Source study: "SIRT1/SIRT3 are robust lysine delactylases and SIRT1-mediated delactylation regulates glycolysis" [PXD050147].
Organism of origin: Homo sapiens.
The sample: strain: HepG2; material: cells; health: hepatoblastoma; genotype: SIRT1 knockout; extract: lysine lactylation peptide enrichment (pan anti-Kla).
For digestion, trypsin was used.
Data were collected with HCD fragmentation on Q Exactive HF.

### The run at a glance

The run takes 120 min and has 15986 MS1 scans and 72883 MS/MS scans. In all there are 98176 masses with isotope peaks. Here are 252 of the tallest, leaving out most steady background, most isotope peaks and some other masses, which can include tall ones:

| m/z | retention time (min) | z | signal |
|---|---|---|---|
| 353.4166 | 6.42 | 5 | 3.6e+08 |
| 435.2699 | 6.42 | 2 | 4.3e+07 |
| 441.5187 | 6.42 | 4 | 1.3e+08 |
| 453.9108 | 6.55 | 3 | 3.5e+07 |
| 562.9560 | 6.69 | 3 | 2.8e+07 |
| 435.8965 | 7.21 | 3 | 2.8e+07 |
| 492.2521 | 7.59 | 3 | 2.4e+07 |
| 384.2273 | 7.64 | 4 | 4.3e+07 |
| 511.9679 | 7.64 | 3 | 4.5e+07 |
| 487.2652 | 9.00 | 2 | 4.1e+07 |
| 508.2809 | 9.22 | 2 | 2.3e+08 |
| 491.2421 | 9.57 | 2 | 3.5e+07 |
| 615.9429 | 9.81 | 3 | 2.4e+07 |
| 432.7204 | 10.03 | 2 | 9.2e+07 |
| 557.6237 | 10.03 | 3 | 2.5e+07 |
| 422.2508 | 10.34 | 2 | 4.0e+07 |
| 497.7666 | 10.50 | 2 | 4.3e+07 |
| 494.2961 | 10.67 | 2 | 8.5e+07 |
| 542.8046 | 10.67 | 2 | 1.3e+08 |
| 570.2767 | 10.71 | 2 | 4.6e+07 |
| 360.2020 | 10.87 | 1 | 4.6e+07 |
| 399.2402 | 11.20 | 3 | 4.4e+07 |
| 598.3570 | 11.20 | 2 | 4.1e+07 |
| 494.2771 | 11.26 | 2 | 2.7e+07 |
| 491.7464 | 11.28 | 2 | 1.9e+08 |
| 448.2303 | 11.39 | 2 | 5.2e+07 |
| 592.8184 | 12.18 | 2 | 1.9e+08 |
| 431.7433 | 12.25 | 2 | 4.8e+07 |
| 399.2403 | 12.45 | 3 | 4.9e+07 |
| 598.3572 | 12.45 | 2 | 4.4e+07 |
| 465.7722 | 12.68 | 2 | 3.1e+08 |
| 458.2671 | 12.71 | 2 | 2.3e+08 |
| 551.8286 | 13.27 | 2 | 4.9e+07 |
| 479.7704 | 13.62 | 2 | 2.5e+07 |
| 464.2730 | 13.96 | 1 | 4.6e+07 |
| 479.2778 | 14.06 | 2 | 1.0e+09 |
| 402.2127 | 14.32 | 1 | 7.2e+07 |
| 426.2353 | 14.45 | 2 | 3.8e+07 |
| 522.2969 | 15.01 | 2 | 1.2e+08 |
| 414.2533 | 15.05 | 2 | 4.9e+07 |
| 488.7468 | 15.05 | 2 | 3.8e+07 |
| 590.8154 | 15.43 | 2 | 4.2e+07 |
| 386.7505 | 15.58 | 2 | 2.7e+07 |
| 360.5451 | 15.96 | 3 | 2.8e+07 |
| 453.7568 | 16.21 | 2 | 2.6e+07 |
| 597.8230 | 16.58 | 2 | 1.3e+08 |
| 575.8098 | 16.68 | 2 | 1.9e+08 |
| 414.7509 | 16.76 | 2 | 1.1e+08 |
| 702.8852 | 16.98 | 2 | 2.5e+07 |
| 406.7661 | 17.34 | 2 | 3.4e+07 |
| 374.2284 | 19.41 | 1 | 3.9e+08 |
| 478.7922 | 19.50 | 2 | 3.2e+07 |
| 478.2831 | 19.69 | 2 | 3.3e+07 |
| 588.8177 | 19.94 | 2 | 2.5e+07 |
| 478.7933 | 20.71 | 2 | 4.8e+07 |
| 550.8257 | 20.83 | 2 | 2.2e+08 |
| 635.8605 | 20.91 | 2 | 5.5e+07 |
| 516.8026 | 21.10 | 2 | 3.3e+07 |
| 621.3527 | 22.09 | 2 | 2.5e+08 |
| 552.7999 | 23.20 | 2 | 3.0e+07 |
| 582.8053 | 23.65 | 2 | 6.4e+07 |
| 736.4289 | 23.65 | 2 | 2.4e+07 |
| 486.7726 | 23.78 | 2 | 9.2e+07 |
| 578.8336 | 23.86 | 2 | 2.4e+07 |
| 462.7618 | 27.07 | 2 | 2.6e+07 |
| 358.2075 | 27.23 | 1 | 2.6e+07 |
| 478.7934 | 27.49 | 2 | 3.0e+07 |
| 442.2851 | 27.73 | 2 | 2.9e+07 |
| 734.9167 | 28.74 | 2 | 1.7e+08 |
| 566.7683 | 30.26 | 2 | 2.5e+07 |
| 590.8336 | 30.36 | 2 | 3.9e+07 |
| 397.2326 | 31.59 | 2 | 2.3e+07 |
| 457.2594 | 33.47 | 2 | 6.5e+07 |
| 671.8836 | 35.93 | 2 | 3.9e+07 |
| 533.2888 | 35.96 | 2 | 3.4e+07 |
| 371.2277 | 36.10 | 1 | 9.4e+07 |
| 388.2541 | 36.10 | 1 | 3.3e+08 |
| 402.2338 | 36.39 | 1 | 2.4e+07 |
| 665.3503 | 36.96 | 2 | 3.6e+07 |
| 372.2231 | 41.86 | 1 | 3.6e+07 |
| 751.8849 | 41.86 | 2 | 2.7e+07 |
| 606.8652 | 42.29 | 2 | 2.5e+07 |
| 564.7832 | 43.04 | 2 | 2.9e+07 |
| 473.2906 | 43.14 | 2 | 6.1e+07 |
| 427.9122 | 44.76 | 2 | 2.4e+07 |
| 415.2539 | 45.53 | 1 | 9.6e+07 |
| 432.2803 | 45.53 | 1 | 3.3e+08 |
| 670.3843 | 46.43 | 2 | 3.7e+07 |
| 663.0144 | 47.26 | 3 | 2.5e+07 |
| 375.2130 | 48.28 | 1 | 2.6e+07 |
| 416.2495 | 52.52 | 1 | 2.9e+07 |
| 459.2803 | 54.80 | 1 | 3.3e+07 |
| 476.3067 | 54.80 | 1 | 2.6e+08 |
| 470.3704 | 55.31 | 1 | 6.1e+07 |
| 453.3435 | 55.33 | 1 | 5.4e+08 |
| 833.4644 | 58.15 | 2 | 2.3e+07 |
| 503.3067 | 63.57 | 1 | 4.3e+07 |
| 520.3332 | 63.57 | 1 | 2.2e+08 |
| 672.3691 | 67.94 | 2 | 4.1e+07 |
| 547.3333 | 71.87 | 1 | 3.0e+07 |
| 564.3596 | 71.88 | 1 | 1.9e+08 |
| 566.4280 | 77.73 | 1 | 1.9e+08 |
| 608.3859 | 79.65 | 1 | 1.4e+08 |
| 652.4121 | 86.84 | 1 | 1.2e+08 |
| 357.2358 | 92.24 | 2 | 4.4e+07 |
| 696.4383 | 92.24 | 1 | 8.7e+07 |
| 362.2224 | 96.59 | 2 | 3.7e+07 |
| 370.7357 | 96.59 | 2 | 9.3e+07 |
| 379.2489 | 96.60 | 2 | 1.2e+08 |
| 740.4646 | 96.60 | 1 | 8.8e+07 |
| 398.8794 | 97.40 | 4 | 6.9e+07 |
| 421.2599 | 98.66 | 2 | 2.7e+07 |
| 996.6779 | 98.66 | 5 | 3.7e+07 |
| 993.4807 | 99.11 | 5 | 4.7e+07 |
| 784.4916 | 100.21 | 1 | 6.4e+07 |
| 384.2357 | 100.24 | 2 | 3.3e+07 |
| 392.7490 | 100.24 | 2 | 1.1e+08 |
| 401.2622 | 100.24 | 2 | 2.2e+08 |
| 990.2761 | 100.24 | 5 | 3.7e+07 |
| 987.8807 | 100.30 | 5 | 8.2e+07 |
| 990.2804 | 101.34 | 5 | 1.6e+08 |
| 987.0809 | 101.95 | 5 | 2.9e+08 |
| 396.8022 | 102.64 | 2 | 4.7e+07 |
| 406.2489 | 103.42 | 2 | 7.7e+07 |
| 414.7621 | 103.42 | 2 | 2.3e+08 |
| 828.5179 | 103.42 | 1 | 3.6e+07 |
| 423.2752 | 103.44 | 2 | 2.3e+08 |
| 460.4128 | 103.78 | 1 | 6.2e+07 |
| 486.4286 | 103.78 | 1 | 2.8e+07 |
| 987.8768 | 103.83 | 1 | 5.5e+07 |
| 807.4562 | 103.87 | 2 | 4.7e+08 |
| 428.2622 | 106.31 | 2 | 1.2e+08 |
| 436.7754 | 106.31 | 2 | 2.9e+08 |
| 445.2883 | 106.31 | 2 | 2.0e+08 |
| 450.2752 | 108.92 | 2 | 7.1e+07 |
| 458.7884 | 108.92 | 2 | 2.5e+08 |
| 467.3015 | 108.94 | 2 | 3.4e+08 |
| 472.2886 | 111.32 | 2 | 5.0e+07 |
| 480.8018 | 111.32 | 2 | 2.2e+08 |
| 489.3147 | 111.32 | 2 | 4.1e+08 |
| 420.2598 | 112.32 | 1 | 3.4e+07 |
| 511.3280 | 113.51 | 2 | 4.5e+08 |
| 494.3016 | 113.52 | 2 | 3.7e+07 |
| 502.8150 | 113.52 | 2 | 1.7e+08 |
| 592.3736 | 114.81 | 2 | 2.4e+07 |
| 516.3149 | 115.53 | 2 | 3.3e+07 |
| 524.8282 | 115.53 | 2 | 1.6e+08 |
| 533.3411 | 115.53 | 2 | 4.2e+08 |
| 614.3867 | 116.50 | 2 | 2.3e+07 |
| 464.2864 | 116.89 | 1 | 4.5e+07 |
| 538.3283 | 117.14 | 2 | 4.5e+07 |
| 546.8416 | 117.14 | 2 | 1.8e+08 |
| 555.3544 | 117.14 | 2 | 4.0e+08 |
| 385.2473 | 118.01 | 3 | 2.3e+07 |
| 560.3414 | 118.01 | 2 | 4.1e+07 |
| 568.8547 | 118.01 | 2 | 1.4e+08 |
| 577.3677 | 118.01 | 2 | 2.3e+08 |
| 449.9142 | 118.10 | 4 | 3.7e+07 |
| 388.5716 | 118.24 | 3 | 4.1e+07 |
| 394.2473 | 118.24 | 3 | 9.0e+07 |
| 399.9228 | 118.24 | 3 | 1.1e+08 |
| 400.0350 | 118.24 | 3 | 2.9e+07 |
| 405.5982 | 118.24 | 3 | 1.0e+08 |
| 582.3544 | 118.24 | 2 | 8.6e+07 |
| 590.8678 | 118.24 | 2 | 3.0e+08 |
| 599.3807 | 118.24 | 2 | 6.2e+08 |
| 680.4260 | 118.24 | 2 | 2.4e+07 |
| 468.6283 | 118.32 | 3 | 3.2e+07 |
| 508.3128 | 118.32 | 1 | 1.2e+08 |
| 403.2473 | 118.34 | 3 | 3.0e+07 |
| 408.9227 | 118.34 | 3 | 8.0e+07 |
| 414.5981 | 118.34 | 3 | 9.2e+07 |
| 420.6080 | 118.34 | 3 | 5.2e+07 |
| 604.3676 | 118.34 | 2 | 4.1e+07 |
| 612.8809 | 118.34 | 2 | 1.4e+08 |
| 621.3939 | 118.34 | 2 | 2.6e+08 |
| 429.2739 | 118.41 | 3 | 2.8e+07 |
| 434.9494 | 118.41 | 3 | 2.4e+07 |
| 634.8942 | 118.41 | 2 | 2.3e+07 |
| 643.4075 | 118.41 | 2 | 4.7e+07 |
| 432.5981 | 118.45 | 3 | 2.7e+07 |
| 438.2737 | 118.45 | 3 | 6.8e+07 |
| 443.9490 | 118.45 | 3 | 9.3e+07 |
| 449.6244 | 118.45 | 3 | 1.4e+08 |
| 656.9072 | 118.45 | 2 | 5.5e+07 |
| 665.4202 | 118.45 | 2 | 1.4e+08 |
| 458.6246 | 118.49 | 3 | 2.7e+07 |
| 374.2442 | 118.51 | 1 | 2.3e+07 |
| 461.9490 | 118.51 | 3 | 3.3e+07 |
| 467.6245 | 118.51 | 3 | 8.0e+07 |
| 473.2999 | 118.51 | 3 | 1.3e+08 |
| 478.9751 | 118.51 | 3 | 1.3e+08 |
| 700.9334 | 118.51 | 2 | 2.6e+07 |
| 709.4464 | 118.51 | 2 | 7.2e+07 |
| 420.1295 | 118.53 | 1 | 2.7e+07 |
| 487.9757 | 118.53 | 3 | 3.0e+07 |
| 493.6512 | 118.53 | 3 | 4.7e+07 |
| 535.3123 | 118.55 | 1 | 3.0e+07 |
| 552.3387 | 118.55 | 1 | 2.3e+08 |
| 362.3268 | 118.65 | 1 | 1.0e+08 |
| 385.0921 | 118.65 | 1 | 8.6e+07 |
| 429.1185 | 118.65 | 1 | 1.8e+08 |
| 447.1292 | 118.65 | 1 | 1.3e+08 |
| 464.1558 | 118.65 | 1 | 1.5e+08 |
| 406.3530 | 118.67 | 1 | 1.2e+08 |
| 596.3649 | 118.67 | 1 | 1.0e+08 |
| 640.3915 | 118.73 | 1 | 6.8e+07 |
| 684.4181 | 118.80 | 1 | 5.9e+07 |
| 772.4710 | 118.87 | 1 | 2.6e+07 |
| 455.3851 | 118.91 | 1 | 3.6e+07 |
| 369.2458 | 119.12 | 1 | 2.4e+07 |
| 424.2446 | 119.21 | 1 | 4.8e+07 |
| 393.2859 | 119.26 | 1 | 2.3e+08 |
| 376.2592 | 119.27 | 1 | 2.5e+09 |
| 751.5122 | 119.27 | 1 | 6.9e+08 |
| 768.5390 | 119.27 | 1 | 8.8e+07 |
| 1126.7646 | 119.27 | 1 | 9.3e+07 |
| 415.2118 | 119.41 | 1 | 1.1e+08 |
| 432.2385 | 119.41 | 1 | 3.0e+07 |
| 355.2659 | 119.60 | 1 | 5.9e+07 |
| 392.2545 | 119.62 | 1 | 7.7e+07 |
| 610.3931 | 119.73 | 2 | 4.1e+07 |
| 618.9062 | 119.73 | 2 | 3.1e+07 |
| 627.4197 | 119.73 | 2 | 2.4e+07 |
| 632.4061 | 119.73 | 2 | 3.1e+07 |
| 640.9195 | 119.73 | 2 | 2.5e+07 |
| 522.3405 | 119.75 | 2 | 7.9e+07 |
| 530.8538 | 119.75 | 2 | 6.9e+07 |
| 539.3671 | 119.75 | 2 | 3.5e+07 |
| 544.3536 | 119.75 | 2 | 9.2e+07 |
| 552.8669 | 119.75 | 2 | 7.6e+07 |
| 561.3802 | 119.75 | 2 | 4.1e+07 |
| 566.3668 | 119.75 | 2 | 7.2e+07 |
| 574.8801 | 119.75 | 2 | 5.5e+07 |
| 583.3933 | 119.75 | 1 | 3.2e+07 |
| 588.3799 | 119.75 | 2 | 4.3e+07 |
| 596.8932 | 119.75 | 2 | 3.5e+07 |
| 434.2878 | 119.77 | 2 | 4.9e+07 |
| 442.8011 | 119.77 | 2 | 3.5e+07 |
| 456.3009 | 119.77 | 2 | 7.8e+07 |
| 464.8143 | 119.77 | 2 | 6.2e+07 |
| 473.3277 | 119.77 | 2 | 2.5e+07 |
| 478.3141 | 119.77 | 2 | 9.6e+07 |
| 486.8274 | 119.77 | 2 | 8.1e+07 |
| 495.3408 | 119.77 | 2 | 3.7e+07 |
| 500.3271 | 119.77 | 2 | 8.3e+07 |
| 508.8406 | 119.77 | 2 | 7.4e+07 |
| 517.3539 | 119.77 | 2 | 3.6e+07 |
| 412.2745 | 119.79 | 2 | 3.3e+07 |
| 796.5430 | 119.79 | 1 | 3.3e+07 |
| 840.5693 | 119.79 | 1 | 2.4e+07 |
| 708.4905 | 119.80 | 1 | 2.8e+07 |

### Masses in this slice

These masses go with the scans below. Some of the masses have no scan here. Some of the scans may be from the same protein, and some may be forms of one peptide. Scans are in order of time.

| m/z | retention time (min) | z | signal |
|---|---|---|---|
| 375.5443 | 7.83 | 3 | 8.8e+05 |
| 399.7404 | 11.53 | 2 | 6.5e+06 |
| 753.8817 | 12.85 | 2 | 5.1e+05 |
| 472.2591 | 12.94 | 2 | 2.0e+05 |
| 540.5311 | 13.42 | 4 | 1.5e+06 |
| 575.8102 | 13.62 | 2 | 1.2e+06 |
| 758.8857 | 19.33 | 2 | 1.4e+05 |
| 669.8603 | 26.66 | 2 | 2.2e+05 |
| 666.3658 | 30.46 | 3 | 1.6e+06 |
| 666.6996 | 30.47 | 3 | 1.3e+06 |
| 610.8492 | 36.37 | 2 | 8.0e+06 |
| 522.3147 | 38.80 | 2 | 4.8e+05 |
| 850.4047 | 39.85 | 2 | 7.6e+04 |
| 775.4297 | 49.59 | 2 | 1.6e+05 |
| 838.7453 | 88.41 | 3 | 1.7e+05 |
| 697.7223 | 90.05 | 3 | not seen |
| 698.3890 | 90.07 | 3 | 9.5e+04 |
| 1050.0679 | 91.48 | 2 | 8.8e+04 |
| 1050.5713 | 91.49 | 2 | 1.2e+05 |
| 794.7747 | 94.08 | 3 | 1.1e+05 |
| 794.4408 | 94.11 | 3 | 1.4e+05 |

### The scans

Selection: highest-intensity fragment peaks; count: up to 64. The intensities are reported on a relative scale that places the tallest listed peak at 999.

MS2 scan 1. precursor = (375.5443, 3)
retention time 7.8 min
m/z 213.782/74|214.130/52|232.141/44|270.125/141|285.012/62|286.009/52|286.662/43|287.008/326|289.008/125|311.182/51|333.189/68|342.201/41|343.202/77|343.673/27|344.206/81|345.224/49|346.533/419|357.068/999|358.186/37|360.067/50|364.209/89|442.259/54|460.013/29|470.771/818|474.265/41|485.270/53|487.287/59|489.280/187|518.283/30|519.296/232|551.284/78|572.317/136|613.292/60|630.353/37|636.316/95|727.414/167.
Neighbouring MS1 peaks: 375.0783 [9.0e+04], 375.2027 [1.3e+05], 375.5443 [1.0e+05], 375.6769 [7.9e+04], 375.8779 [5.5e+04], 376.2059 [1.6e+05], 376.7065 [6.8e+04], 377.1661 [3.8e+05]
Marked peaks: y3+ (333.19); y5+ (630.35); y6+ (727.41); y6++ (364.21); y7++ (442.26); y8++ (470.77); y9++ (519.30); y9+++ (346.53); int. PGR (311.18)
First choice: SPGRPPK(lac)SAR
Probability correct: 0.65
Next best: something else (prob. 0.35)

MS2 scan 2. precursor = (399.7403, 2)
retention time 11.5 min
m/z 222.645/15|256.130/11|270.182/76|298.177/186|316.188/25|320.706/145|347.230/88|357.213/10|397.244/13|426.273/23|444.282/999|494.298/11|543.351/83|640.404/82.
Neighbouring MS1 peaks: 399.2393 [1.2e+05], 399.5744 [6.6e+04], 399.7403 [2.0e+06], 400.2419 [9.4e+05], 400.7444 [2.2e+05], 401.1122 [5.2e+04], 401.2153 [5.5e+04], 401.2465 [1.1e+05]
Marked peaks: y2+ (347.23); y3+ (444.28); y4+ (543.35); y5+ (640.40); y5++ (320.71); b3+ (256.13); y3-H2O+ (426.27); int. PK(lac)-CO (270.18); int. PK(lac) (298.18); int. VPK(lac) (397.24); int. PVPK(lac) (494.30)
First choice: SAPVPK(lac)K
Probability correct: 0.70
Next best: something else (prob. 0.30)

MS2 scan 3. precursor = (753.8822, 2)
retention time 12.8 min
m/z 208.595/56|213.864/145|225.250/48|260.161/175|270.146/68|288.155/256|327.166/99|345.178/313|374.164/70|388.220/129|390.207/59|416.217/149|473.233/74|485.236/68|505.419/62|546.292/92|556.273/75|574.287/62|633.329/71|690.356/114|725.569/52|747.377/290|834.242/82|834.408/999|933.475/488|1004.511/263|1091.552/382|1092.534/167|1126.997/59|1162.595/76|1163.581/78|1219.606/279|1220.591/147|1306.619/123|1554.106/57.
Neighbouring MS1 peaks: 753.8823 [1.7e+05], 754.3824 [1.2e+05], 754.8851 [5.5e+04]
Marked peaks: y3+ (390.21); y5+ (546.29); y6+ (633.33); y7+ (690.36); y8+ (747.38); y9+ (834.41); y10+ (933.48); y11+ (1004.51); y12+ (1091.55); y13+ (1162.60); y14+ (1219.61); y15+ (1306.62); b2+ (288.16); b3+ (345.18); b4+ (416.22); b6+ (574.29); b2-H2O+ (270.15); b3-H2O+ (327.17); b5-H2O+ (485.24); b6-H2O+ (556.27); a2+ (260.16); a4+ (388.22)
First choice: K(lac)SGASAVSGGSGVSQR
Probability correct: 0.90

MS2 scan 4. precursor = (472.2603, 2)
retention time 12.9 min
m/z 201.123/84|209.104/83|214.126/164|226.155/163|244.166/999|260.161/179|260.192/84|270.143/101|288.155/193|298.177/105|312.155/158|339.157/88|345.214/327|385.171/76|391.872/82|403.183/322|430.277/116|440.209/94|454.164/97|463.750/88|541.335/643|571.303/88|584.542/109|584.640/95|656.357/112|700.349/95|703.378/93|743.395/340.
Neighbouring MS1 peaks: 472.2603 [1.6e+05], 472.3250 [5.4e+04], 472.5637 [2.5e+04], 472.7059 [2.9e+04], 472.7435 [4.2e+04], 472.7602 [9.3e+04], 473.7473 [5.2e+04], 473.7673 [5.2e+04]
Marked peaks: y2+ (244.17); y3+ (345.21); y5+ (541.34); y6+ (656.36); y7+ (743.40); b2+ (288.16); b3+ (403.18); b6+ (700.35); y2-H2O+ (226.16); b2-H2O+ (270.14); b3-H2O+ (385.17); a2+ (260.16); p-NH3++ (463.75); int. VT (201.12); int. PVT (298.18); int. DPV (312.16)
First choice: K(lac)SDPVTPK
Probability correct: 0.90

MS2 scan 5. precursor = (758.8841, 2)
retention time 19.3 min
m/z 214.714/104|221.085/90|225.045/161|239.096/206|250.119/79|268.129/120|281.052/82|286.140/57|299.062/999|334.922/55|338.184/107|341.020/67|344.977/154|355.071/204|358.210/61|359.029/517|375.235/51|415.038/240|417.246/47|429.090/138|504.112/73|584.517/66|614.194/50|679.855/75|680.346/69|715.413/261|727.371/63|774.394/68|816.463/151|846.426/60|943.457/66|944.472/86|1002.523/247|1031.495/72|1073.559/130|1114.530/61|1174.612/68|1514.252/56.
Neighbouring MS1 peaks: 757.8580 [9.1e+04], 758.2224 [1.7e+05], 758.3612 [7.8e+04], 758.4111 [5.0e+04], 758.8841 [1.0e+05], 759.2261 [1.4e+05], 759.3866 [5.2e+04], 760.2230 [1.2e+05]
Marked peaks: y2+ (375.24); y6+ (715.41); y7+ (816.46); y9+ (1002.52); y10+ (1073.56); y11+ (1174.61); y13++ (679.86); y2-NH3+ (358.21)
First choice: ASPSTAGETPSGVK(lac)R
Probability correct: 0.85
Next best: something else (prob. 0.15)

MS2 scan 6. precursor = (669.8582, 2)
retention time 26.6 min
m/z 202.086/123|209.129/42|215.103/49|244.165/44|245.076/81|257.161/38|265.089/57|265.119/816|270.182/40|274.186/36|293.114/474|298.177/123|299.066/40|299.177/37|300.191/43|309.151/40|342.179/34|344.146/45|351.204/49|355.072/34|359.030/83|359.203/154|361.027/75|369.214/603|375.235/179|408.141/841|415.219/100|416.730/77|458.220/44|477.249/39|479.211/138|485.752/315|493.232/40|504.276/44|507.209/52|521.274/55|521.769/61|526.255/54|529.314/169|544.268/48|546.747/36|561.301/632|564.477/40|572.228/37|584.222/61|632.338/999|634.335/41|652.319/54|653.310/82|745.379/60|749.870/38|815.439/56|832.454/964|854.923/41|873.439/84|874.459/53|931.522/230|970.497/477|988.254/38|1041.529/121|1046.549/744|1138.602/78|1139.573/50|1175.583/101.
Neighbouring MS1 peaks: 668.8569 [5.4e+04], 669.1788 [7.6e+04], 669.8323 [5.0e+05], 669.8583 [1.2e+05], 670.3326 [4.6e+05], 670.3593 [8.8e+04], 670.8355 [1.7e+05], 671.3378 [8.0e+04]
Marked peaks: y3+ (359.20); y5+ (529.31); y7+ (745.38); y9+ (873.44); y10+ (970.50); y10++ (485.75); y11+ (1041.53); y11++ (521.27); y12+ (1138.60); b2+ (298.18); b3+ (369.21); y3-NH3+ (342.18); b3-H2O+ (351.20); a2+ (270.18)
First choice: K(lac)PAPGATDAVPSR
Probability correct: 0.90

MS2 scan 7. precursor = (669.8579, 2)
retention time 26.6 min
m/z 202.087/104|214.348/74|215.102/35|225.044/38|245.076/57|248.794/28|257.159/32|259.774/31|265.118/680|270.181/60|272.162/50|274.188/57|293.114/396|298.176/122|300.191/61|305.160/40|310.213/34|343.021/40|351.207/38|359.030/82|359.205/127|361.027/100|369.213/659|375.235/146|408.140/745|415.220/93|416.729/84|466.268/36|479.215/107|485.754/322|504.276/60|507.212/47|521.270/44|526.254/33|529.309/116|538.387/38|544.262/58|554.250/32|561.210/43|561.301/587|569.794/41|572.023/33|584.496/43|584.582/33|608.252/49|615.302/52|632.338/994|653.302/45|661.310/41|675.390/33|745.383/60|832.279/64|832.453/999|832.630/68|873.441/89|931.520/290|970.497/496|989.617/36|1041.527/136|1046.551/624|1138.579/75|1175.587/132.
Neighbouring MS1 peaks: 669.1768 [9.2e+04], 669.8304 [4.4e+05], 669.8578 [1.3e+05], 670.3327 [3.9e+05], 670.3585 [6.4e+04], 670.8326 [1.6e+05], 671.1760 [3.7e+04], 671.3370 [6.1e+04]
The same precursor as scan 6 and at about the same time. The peaks in common include scan 6's y5+, y7+, y9+, y10+, y10++, y11+, y11++ and y12+.
Marked peaks: y3+ (359.21); y5+ (529.31); y7+ (745.38); y9+ (873.44); y10+ (970.50); y10++ (485.75); y11+ (1041.53); y11++ (521.27); y12+ (1138.58); y12++ (569.79); b2+ (298.18); b3+ (369.21); b4+ (466.27); b3-H2O+ (351.21); a2+ (270.18)
First choice: K(lac)PAPGATDAVPSR
Probability correct: 0.75
Next best: something else (prob. 0.25)

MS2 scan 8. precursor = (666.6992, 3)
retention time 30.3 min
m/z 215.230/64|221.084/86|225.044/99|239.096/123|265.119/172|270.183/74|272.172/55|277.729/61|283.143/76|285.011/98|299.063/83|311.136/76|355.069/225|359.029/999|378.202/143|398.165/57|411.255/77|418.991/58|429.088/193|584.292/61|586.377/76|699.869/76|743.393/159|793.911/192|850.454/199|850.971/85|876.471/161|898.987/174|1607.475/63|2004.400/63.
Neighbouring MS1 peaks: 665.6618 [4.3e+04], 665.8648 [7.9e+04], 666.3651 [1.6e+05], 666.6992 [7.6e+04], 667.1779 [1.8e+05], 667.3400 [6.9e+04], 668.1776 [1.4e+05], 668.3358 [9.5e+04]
Marked peaks: y13++ (699.87); y14++ (743.39); y15++ (793.91); y16++ (850.45); y17++ (898.99); b3+ (411.26); b7-H2O++ (378.20); a2+ (270.18)
First choice: K(lac)PLTSSSAAPQRPISTQR picked at isotope +1
Probability correct: 0.40
Next best: something else (prob. 0.60)

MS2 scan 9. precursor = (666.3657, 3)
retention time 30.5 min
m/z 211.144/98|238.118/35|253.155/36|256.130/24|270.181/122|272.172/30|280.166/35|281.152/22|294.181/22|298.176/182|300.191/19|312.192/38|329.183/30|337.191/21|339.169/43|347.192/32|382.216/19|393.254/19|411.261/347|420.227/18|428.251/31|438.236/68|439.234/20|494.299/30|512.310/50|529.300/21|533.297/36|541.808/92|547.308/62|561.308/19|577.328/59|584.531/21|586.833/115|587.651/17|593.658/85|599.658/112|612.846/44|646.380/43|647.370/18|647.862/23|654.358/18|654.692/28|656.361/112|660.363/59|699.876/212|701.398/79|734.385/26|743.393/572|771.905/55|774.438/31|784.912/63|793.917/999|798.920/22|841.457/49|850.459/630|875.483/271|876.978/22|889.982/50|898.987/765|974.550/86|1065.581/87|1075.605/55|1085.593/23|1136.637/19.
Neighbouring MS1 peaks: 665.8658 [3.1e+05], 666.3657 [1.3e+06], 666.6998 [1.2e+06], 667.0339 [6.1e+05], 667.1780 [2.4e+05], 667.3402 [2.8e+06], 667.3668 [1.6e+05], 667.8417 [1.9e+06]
Marked peaks: y6+ (701.40); y9++ (541.81); y10++ (577.33); y11++ (612.85); y12++ (656.36); y13++ (699.88); y14++ (743.39); y15++ (793.92); y16++ (850.46); y17++ (898.99); y17+++ (599.66); b2+ (298.18); b3+ (411.26); b4+ (512.31); y9-NH3+ (1065.58); y9-NH3++ (533.30); y14-H2O++ (734.39); y15-H2O++ (784.91); y16-H2O++ (841.46); y17-H2O++ (889.98); b2-H2O+ (280.17); b2-NH3+ (281.15); b3-H2O+ (393.25); b4-H2O+ (494.30); a2+ (270.18); p-H2O+++ (660.36); int. PL (211.14); int. PLT-H2O (294.18); int. PLT (312.19)
First choice: K(lac)PLTSSSAAPQRPISTQR
Probability correct: 0.75
Next best: something else (prob. 0.25)

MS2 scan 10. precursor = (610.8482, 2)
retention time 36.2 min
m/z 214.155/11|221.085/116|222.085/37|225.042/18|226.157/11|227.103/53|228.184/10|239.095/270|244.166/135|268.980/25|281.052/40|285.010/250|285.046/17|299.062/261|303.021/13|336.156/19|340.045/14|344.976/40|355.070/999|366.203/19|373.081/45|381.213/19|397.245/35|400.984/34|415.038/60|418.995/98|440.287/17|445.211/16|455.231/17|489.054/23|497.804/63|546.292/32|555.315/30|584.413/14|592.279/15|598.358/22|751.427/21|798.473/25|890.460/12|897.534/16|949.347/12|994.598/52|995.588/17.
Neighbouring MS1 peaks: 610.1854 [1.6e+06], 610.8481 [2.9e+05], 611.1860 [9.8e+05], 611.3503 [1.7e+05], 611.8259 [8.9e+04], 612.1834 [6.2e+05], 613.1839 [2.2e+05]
Marked peaks: y2+ (244.17); y4+ (440.29); y6+ (598.36); y7+ (798.47); y8+ (897.53); y9+ (994.60); y9++ (497.80); b2+ (227.10); y2-H2O+ (226.16)
First choice: PEPVK(lac)SAPVPK
Probability correct: 0.40
Next best: something else (prob. 0.60)

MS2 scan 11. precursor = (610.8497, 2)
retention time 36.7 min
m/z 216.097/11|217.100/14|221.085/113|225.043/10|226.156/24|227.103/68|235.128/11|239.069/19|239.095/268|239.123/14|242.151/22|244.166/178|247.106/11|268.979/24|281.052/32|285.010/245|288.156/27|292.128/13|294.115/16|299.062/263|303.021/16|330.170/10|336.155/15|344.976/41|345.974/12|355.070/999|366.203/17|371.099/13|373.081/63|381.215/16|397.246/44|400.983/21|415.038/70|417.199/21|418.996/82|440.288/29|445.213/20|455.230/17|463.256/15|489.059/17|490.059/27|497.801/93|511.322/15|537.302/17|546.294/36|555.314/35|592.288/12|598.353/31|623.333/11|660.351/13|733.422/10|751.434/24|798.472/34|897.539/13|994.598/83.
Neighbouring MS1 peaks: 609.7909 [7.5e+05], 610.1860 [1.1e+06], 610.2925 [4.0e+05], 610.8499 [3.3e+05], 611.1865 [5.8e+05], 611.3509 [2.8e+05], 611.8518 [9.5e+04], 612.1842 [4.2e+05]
Marked peaks: y2+ (244.17); y4+ (440.29); y5+ (511.32); y6+ (598.35); y7+ (798.47); y8+ (897.54); y9+ (994.60); y9++ (497.80); b2+ (227.10); b5+ (623.33); y2-H2O+ (226.16)
First choice: PEPVK(lac)SAPVPK
Probability correct: 0.75
Next best: something else (prob. 0.25)

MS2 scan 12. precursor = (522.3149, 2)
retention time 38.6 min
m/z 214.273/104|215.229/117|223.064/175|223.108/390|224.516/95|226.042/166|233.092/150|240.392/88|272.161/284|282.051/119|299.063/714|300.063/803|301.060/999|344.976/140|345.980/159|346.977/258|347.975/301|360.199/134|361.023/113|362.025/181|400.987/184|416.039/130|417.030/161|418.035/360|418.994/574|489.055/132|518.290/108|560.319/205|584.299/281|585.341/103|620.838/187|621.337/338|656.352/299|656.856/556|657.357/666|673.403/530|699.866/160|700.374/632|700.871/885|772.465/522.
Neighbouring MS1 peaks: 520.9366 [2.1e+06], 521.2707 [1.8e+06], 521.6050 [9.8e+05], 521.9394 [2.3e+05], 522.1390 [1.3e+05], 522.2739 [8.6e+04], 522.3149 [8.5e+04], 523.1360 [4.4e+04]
Marked peaks: y4+ (360.20); y5+ (560.32); y6+ (673.40); y7+ (772.47); b3+ (272.16)
First choice: SAIVIK(lac)AGGR
Probability correct: 0.40
Next best: something else (prob. 0.60)

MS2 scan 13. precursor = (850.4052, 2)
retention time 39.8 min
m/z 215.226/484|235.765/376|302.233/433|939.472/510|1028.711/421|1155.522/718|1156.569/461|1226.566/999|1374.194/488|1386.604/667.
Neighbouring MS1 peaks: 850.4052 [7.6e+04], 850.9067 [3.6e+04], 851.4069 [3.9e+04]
Marked peaks: y9+ (1155.52); y10+ (1226.57); y11+ (1386.60)
First choice: ITVC(cam)ATDDSYQK(lac)AR
Probability correct: 0.40
Next best: something else (prob. 0.60)

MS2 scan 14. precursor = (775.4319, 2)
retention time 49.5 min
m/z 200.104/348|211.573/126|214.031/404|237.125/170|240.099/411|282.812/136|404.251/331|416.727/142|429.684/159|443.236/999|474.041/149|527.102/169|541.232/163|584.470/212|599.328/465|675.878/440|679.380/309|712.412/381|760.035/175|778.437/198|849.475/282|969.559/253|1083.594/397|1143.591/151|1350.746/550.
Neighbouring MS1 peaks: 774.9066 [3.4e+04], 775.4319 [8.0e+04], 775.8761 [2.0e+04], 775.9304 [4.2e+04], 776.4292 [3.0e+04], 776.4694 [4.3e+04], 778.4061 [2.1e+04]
Marked peaks: y4+ (443.24); y6+ (599.33); y7+ (712.41); y9+ (969.56); y10+ (1083.59); y13+ (1350.75); y13++ (675.88); b2+ (200.10)
First choice: AQPAVNGK(lac)LGVPNGR
Probability correct: 0.40
Next best: something else (prob. 0.60)

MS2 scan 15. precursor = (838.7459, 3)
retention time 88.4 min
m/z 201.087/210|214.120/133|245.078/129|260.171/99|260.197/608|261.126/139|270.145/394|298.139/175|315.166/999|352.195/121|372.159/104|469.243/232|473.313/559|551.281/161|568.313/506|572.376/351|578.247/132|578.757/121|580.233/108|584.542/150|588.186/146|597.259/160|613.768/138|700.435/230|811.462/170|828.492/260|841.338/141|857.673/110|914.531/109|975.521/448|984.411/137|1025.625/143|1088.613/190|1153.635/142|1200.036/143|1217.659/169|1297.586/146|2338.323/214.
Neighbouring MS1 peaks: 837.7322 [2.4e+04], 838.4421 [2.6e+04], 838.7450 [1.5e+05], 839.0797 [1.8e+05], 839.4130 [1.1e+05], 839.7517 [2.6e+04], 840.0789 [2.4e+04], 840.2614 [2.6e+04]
Marked peaks: y2+ (260.20); y4+ (473.31); y5+ (572.38); y6+ (700.44); y7+ (828.49); y8+ (975.52); y9+ (1088.61); y10+ (1217.66); b2+ (315.17); b4+ (469.24); b5+ (568.31); b11++ (578.25); b12++ (613.77); b13+ (1297.59); y7-NH3+ (811.46); b2-NH3+ (298.14); b5-NH3+ (551.28); int. EA (201.09); int. VN (214.12); int. DE (245.08); int. LM(ox) (261.13)
First choice: K(lac)NPGVGNGDDEAAELM(ox)QQVNVLK
Probability correct: 0.75
Next best: something else (prob. 0.25)

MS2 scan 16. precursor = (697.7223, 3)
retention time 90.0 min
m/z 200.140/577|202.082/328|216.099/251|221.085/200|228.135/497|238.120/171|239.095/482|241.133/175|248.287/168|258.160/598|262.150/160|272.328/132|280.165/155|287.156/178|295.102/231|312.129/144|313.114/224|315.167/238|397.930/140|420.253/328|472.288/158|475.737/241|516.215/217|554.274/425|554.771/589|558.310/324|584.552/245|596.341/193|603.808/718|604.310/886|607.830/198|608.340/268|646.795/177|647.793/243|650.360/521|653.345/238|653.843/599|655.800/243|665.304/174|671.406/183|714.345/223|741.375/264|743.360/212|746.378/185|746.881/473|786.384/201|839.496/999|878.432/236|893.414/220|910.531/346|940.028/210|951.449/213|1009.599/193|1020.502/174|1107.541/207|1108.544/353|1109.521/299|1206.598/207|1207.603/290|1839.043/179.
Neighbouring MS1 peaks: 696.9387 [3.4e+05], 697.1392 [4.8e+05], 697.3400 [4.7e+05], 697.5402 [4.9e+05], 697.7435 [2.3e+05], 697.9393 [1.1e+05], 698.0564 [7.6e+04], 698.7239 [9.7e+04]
Marked peaks: y5+ (671.41); y7+ (839.50); y7++ (420.25); y8+ (910.53); y9+ (1009.60); b7+ (714.35); b10-H2O+ (951.45)
First choice: QGQETAVAPSLVAPALNKPK(lac)
Probability correct: 0.35
Next best: something else (prob. 0.65)

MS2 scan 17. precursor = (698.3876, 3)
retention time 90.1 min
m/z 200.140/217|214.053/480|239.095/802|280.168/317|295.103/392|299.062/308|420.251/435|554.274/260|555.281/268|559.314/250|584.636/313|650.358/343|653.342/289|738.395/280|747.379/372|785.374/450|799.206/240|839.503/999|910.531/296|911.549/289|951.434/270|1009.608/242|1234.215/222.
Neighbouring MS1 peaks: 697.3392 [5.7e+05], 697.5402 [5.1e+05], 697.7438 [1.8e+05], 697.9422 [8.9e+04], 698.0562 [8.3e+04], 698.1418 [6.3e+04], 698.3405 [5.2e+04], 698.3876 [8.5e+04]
Marked peaks: y7+ (839.50); y7++ (420.25); y8+ (910.53); y9+ (1009.61); b8+ (785.37)
First choice: QGQETAVAPSLVAPALNKPK(lac) picked at isotope +2
Probability correct: 0.25
Next best: QGQETAVAPSLVAPALNK(lac)PK picked at isotope +2 (prob. 0.15); something else (prob. 0.60)

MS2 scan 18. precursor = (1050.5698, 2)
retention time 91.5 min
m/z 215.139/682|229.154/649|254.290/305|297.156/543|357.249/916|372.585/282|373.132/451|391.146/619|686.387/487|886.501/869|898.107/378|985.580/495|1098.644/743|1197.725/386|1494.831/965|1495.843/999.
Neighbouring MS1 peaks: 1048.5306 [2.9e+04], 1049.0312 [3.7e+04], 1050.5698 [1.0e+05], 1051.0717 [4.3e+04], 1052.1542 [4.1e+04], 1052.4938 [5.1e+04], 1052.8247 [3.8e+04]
Marked peaks: y3+ (357.25); y6+ (686.39); y7+ (886.50); y8+ (985.58); y9+ (1098.64); y10+ (1197.73); y13+ (1494.83); b2+ (215.14); int. STSD (391.15); y13+ 13C (1495.84)
First choice: TISTSDPAEVLVK(lac)NSQPIK picked at isotope +1
Probability correct: 0.40
Next best: something else (prob. 0.60)

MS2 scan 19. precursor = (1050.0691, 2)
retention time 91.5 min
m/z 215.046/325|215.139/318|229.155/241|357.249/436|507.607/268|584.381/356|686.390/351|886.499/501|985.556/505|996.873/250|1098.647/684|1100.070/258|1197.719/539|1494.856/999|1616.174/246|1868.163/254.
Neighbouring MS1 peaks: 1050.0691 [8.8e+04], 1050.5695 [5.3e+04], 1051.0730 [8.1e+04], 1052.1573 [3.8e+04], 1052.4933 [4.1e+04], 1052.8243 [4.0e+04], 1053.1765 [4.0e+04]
Marked peaks: y3+ (357.25); y6+ (686.39); y7+ (886.50); y8+ (985.56); y9+ (1098.65); y10+ (1197.72); y13+ (1494.86); b2+ (215.14)
First choice: TISTSDPAEVLVK(lac)NSQPIK
Probability correct: 0.40
Next best: something else (prob. 0.60)

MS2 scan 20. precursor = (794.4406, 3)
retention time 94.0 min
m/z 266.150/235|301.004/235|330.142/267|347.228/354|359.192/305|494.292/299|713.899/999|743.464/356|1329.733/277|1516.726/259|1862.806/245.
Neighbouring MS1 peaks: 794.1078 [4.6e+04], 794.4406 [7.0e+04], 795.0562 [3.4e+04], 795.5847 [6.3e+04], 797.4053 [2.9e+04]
Marked peaks: y3+ (347.23); y7+ (743.46); y13+ (1329.73); y14++ (713.90); b3+ (330.14); int. PPA (266.15)
First choice: NSQPIK(lac)TLPPATSTEPSVILSK picked at isotope +1
Probability correct: 0.40
Next best: something else (prob. 0.60)

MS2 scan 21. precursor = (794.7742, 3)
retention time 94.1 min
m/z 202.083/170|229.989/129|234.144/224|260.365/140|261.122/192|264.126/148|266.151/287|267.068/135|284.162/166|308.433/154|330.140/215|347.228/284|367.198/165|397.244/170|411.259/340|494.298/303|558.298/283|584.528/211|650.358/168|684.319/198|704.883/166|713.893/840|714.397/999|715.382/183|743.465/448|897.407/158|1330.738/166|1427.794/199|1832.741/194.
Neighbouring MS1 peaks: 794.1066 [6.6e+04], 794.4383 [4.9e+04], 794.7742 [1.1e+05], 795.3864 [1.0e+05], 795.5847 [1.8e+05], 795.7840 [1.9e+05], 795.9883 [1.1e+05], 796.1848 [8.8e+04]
Marked peaks: y2+ (234.14); y3+ (347.23); y7+ (743.47); y14++ (713.89); b2+ (202.08); b3+ (330.14); y14-H2O++ (704.88); int. PPA (266.15); int. PSV (284.16); int. PPAT (367.20); int. PSVI (397.24); int. PIK(lac) (411.26); y14++ 13C (714.40)
First choice: NSQPIK(lac)TLPPATSTEPSVILSK picked at isotope +2
Probability correct: 0.40
Next best: something else (prob. 0.60)

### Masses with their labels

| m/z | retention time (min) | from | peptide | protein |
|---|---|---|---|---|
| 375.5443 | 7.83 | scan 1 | SPGRPPK(lac)SAR (uncertain) | LBR, if the peptide is right |
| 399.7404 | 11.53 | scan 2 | SAPVPK(lac)K (uncertain) | H2BC14 (or a close relative), if the peptide is right |
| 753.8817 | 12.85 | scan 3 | K(lac)SGASAVSGGSGVSQR | ELL |
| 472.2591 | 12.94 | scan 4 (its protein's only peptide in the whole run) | K(lac)SDPVTPK | RNF168 (rests on one peptide) |
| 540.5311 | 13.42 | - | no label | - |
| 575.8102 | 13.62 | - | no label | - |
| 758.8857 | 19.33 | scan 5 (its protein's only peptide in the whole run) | ASPSTAGETPSGVK(lac)R | EIF2B4 (rests on one peptide) |
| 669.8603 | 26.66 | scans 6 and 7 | K(lac)PAPGATDAVPSR | ELL |
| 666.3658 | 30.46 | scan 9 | K(lac)PLTSSSAAPQRPISTQR (uncertain) | MAPRE1, if the peptide is right |
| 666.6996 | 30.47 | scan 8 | K(lac)PLTSSSAAPQRPISTQR picked at isotope +1 (only a guess) | MAPRE1, if the peptide is right |
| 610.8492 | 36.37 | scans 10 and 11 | PEPVK(lac)SAPVPK (uncertain) | H2BC14, if the peptide is right |
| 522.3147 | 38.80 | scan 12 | SAIVIK(lac)AGGR (only a guess) | ELL, if the peptide is right |
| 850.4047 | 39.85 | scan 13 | ITVC(cam)ATDDSYQK(lac)AR (only a guess) | ELL, if the peptide is right |
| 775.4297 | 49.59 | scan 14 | AQPAVNGK(lac)LGVPNGR (only a guess) | ELL, if the peptide is right |
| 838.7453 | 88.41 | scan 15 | K(lac)NPGVGNGDDEAAELM(ox)QQVNVLK (uncertain) | MAPRE1, if the peptide is right |
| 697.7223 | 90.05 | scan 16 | QGQETAVAPSLVAPALNKPK(lac) (only a guess) | MAPRE1, if the peptide is right |
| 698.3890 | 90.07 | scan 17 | QGQETAVAPSLVAPALNKPK(lac) picked at isotope +2 (only a guess) | MAPRE1, if the peptide is right |
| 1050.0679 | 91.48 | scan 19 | TISTSDPAEVLVK(lac)NSQPIK (only a guess) | MTDH, if the peptide is right |
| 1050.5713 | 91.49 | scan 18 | TISTSDPAEVLVK(lac)NSQPIK picked at isotope +1 (only a guess) | MTDH, if the peptide is right |
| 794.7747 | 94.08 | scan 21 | NSQPIK(lac)TLPPATSTEPSVILSK picked at isotope +2 (only a guess) | MTDH, if the peptide is right |
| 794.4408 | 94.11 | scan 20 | NSQPIK(lac)TLPPATSTEPSVILSK picked at isotope +1 (only a guess) | MTDH, if the peptide is right |

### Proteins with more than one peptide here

- Scans 3 and 6: 2 peptides of RNA polymerase II elongation factor ELL (ELL, P55199). These scans cover residues 164-176 and 190-205 of its 621 residues. Scans 7, 12, 13 and 14 may belong here too.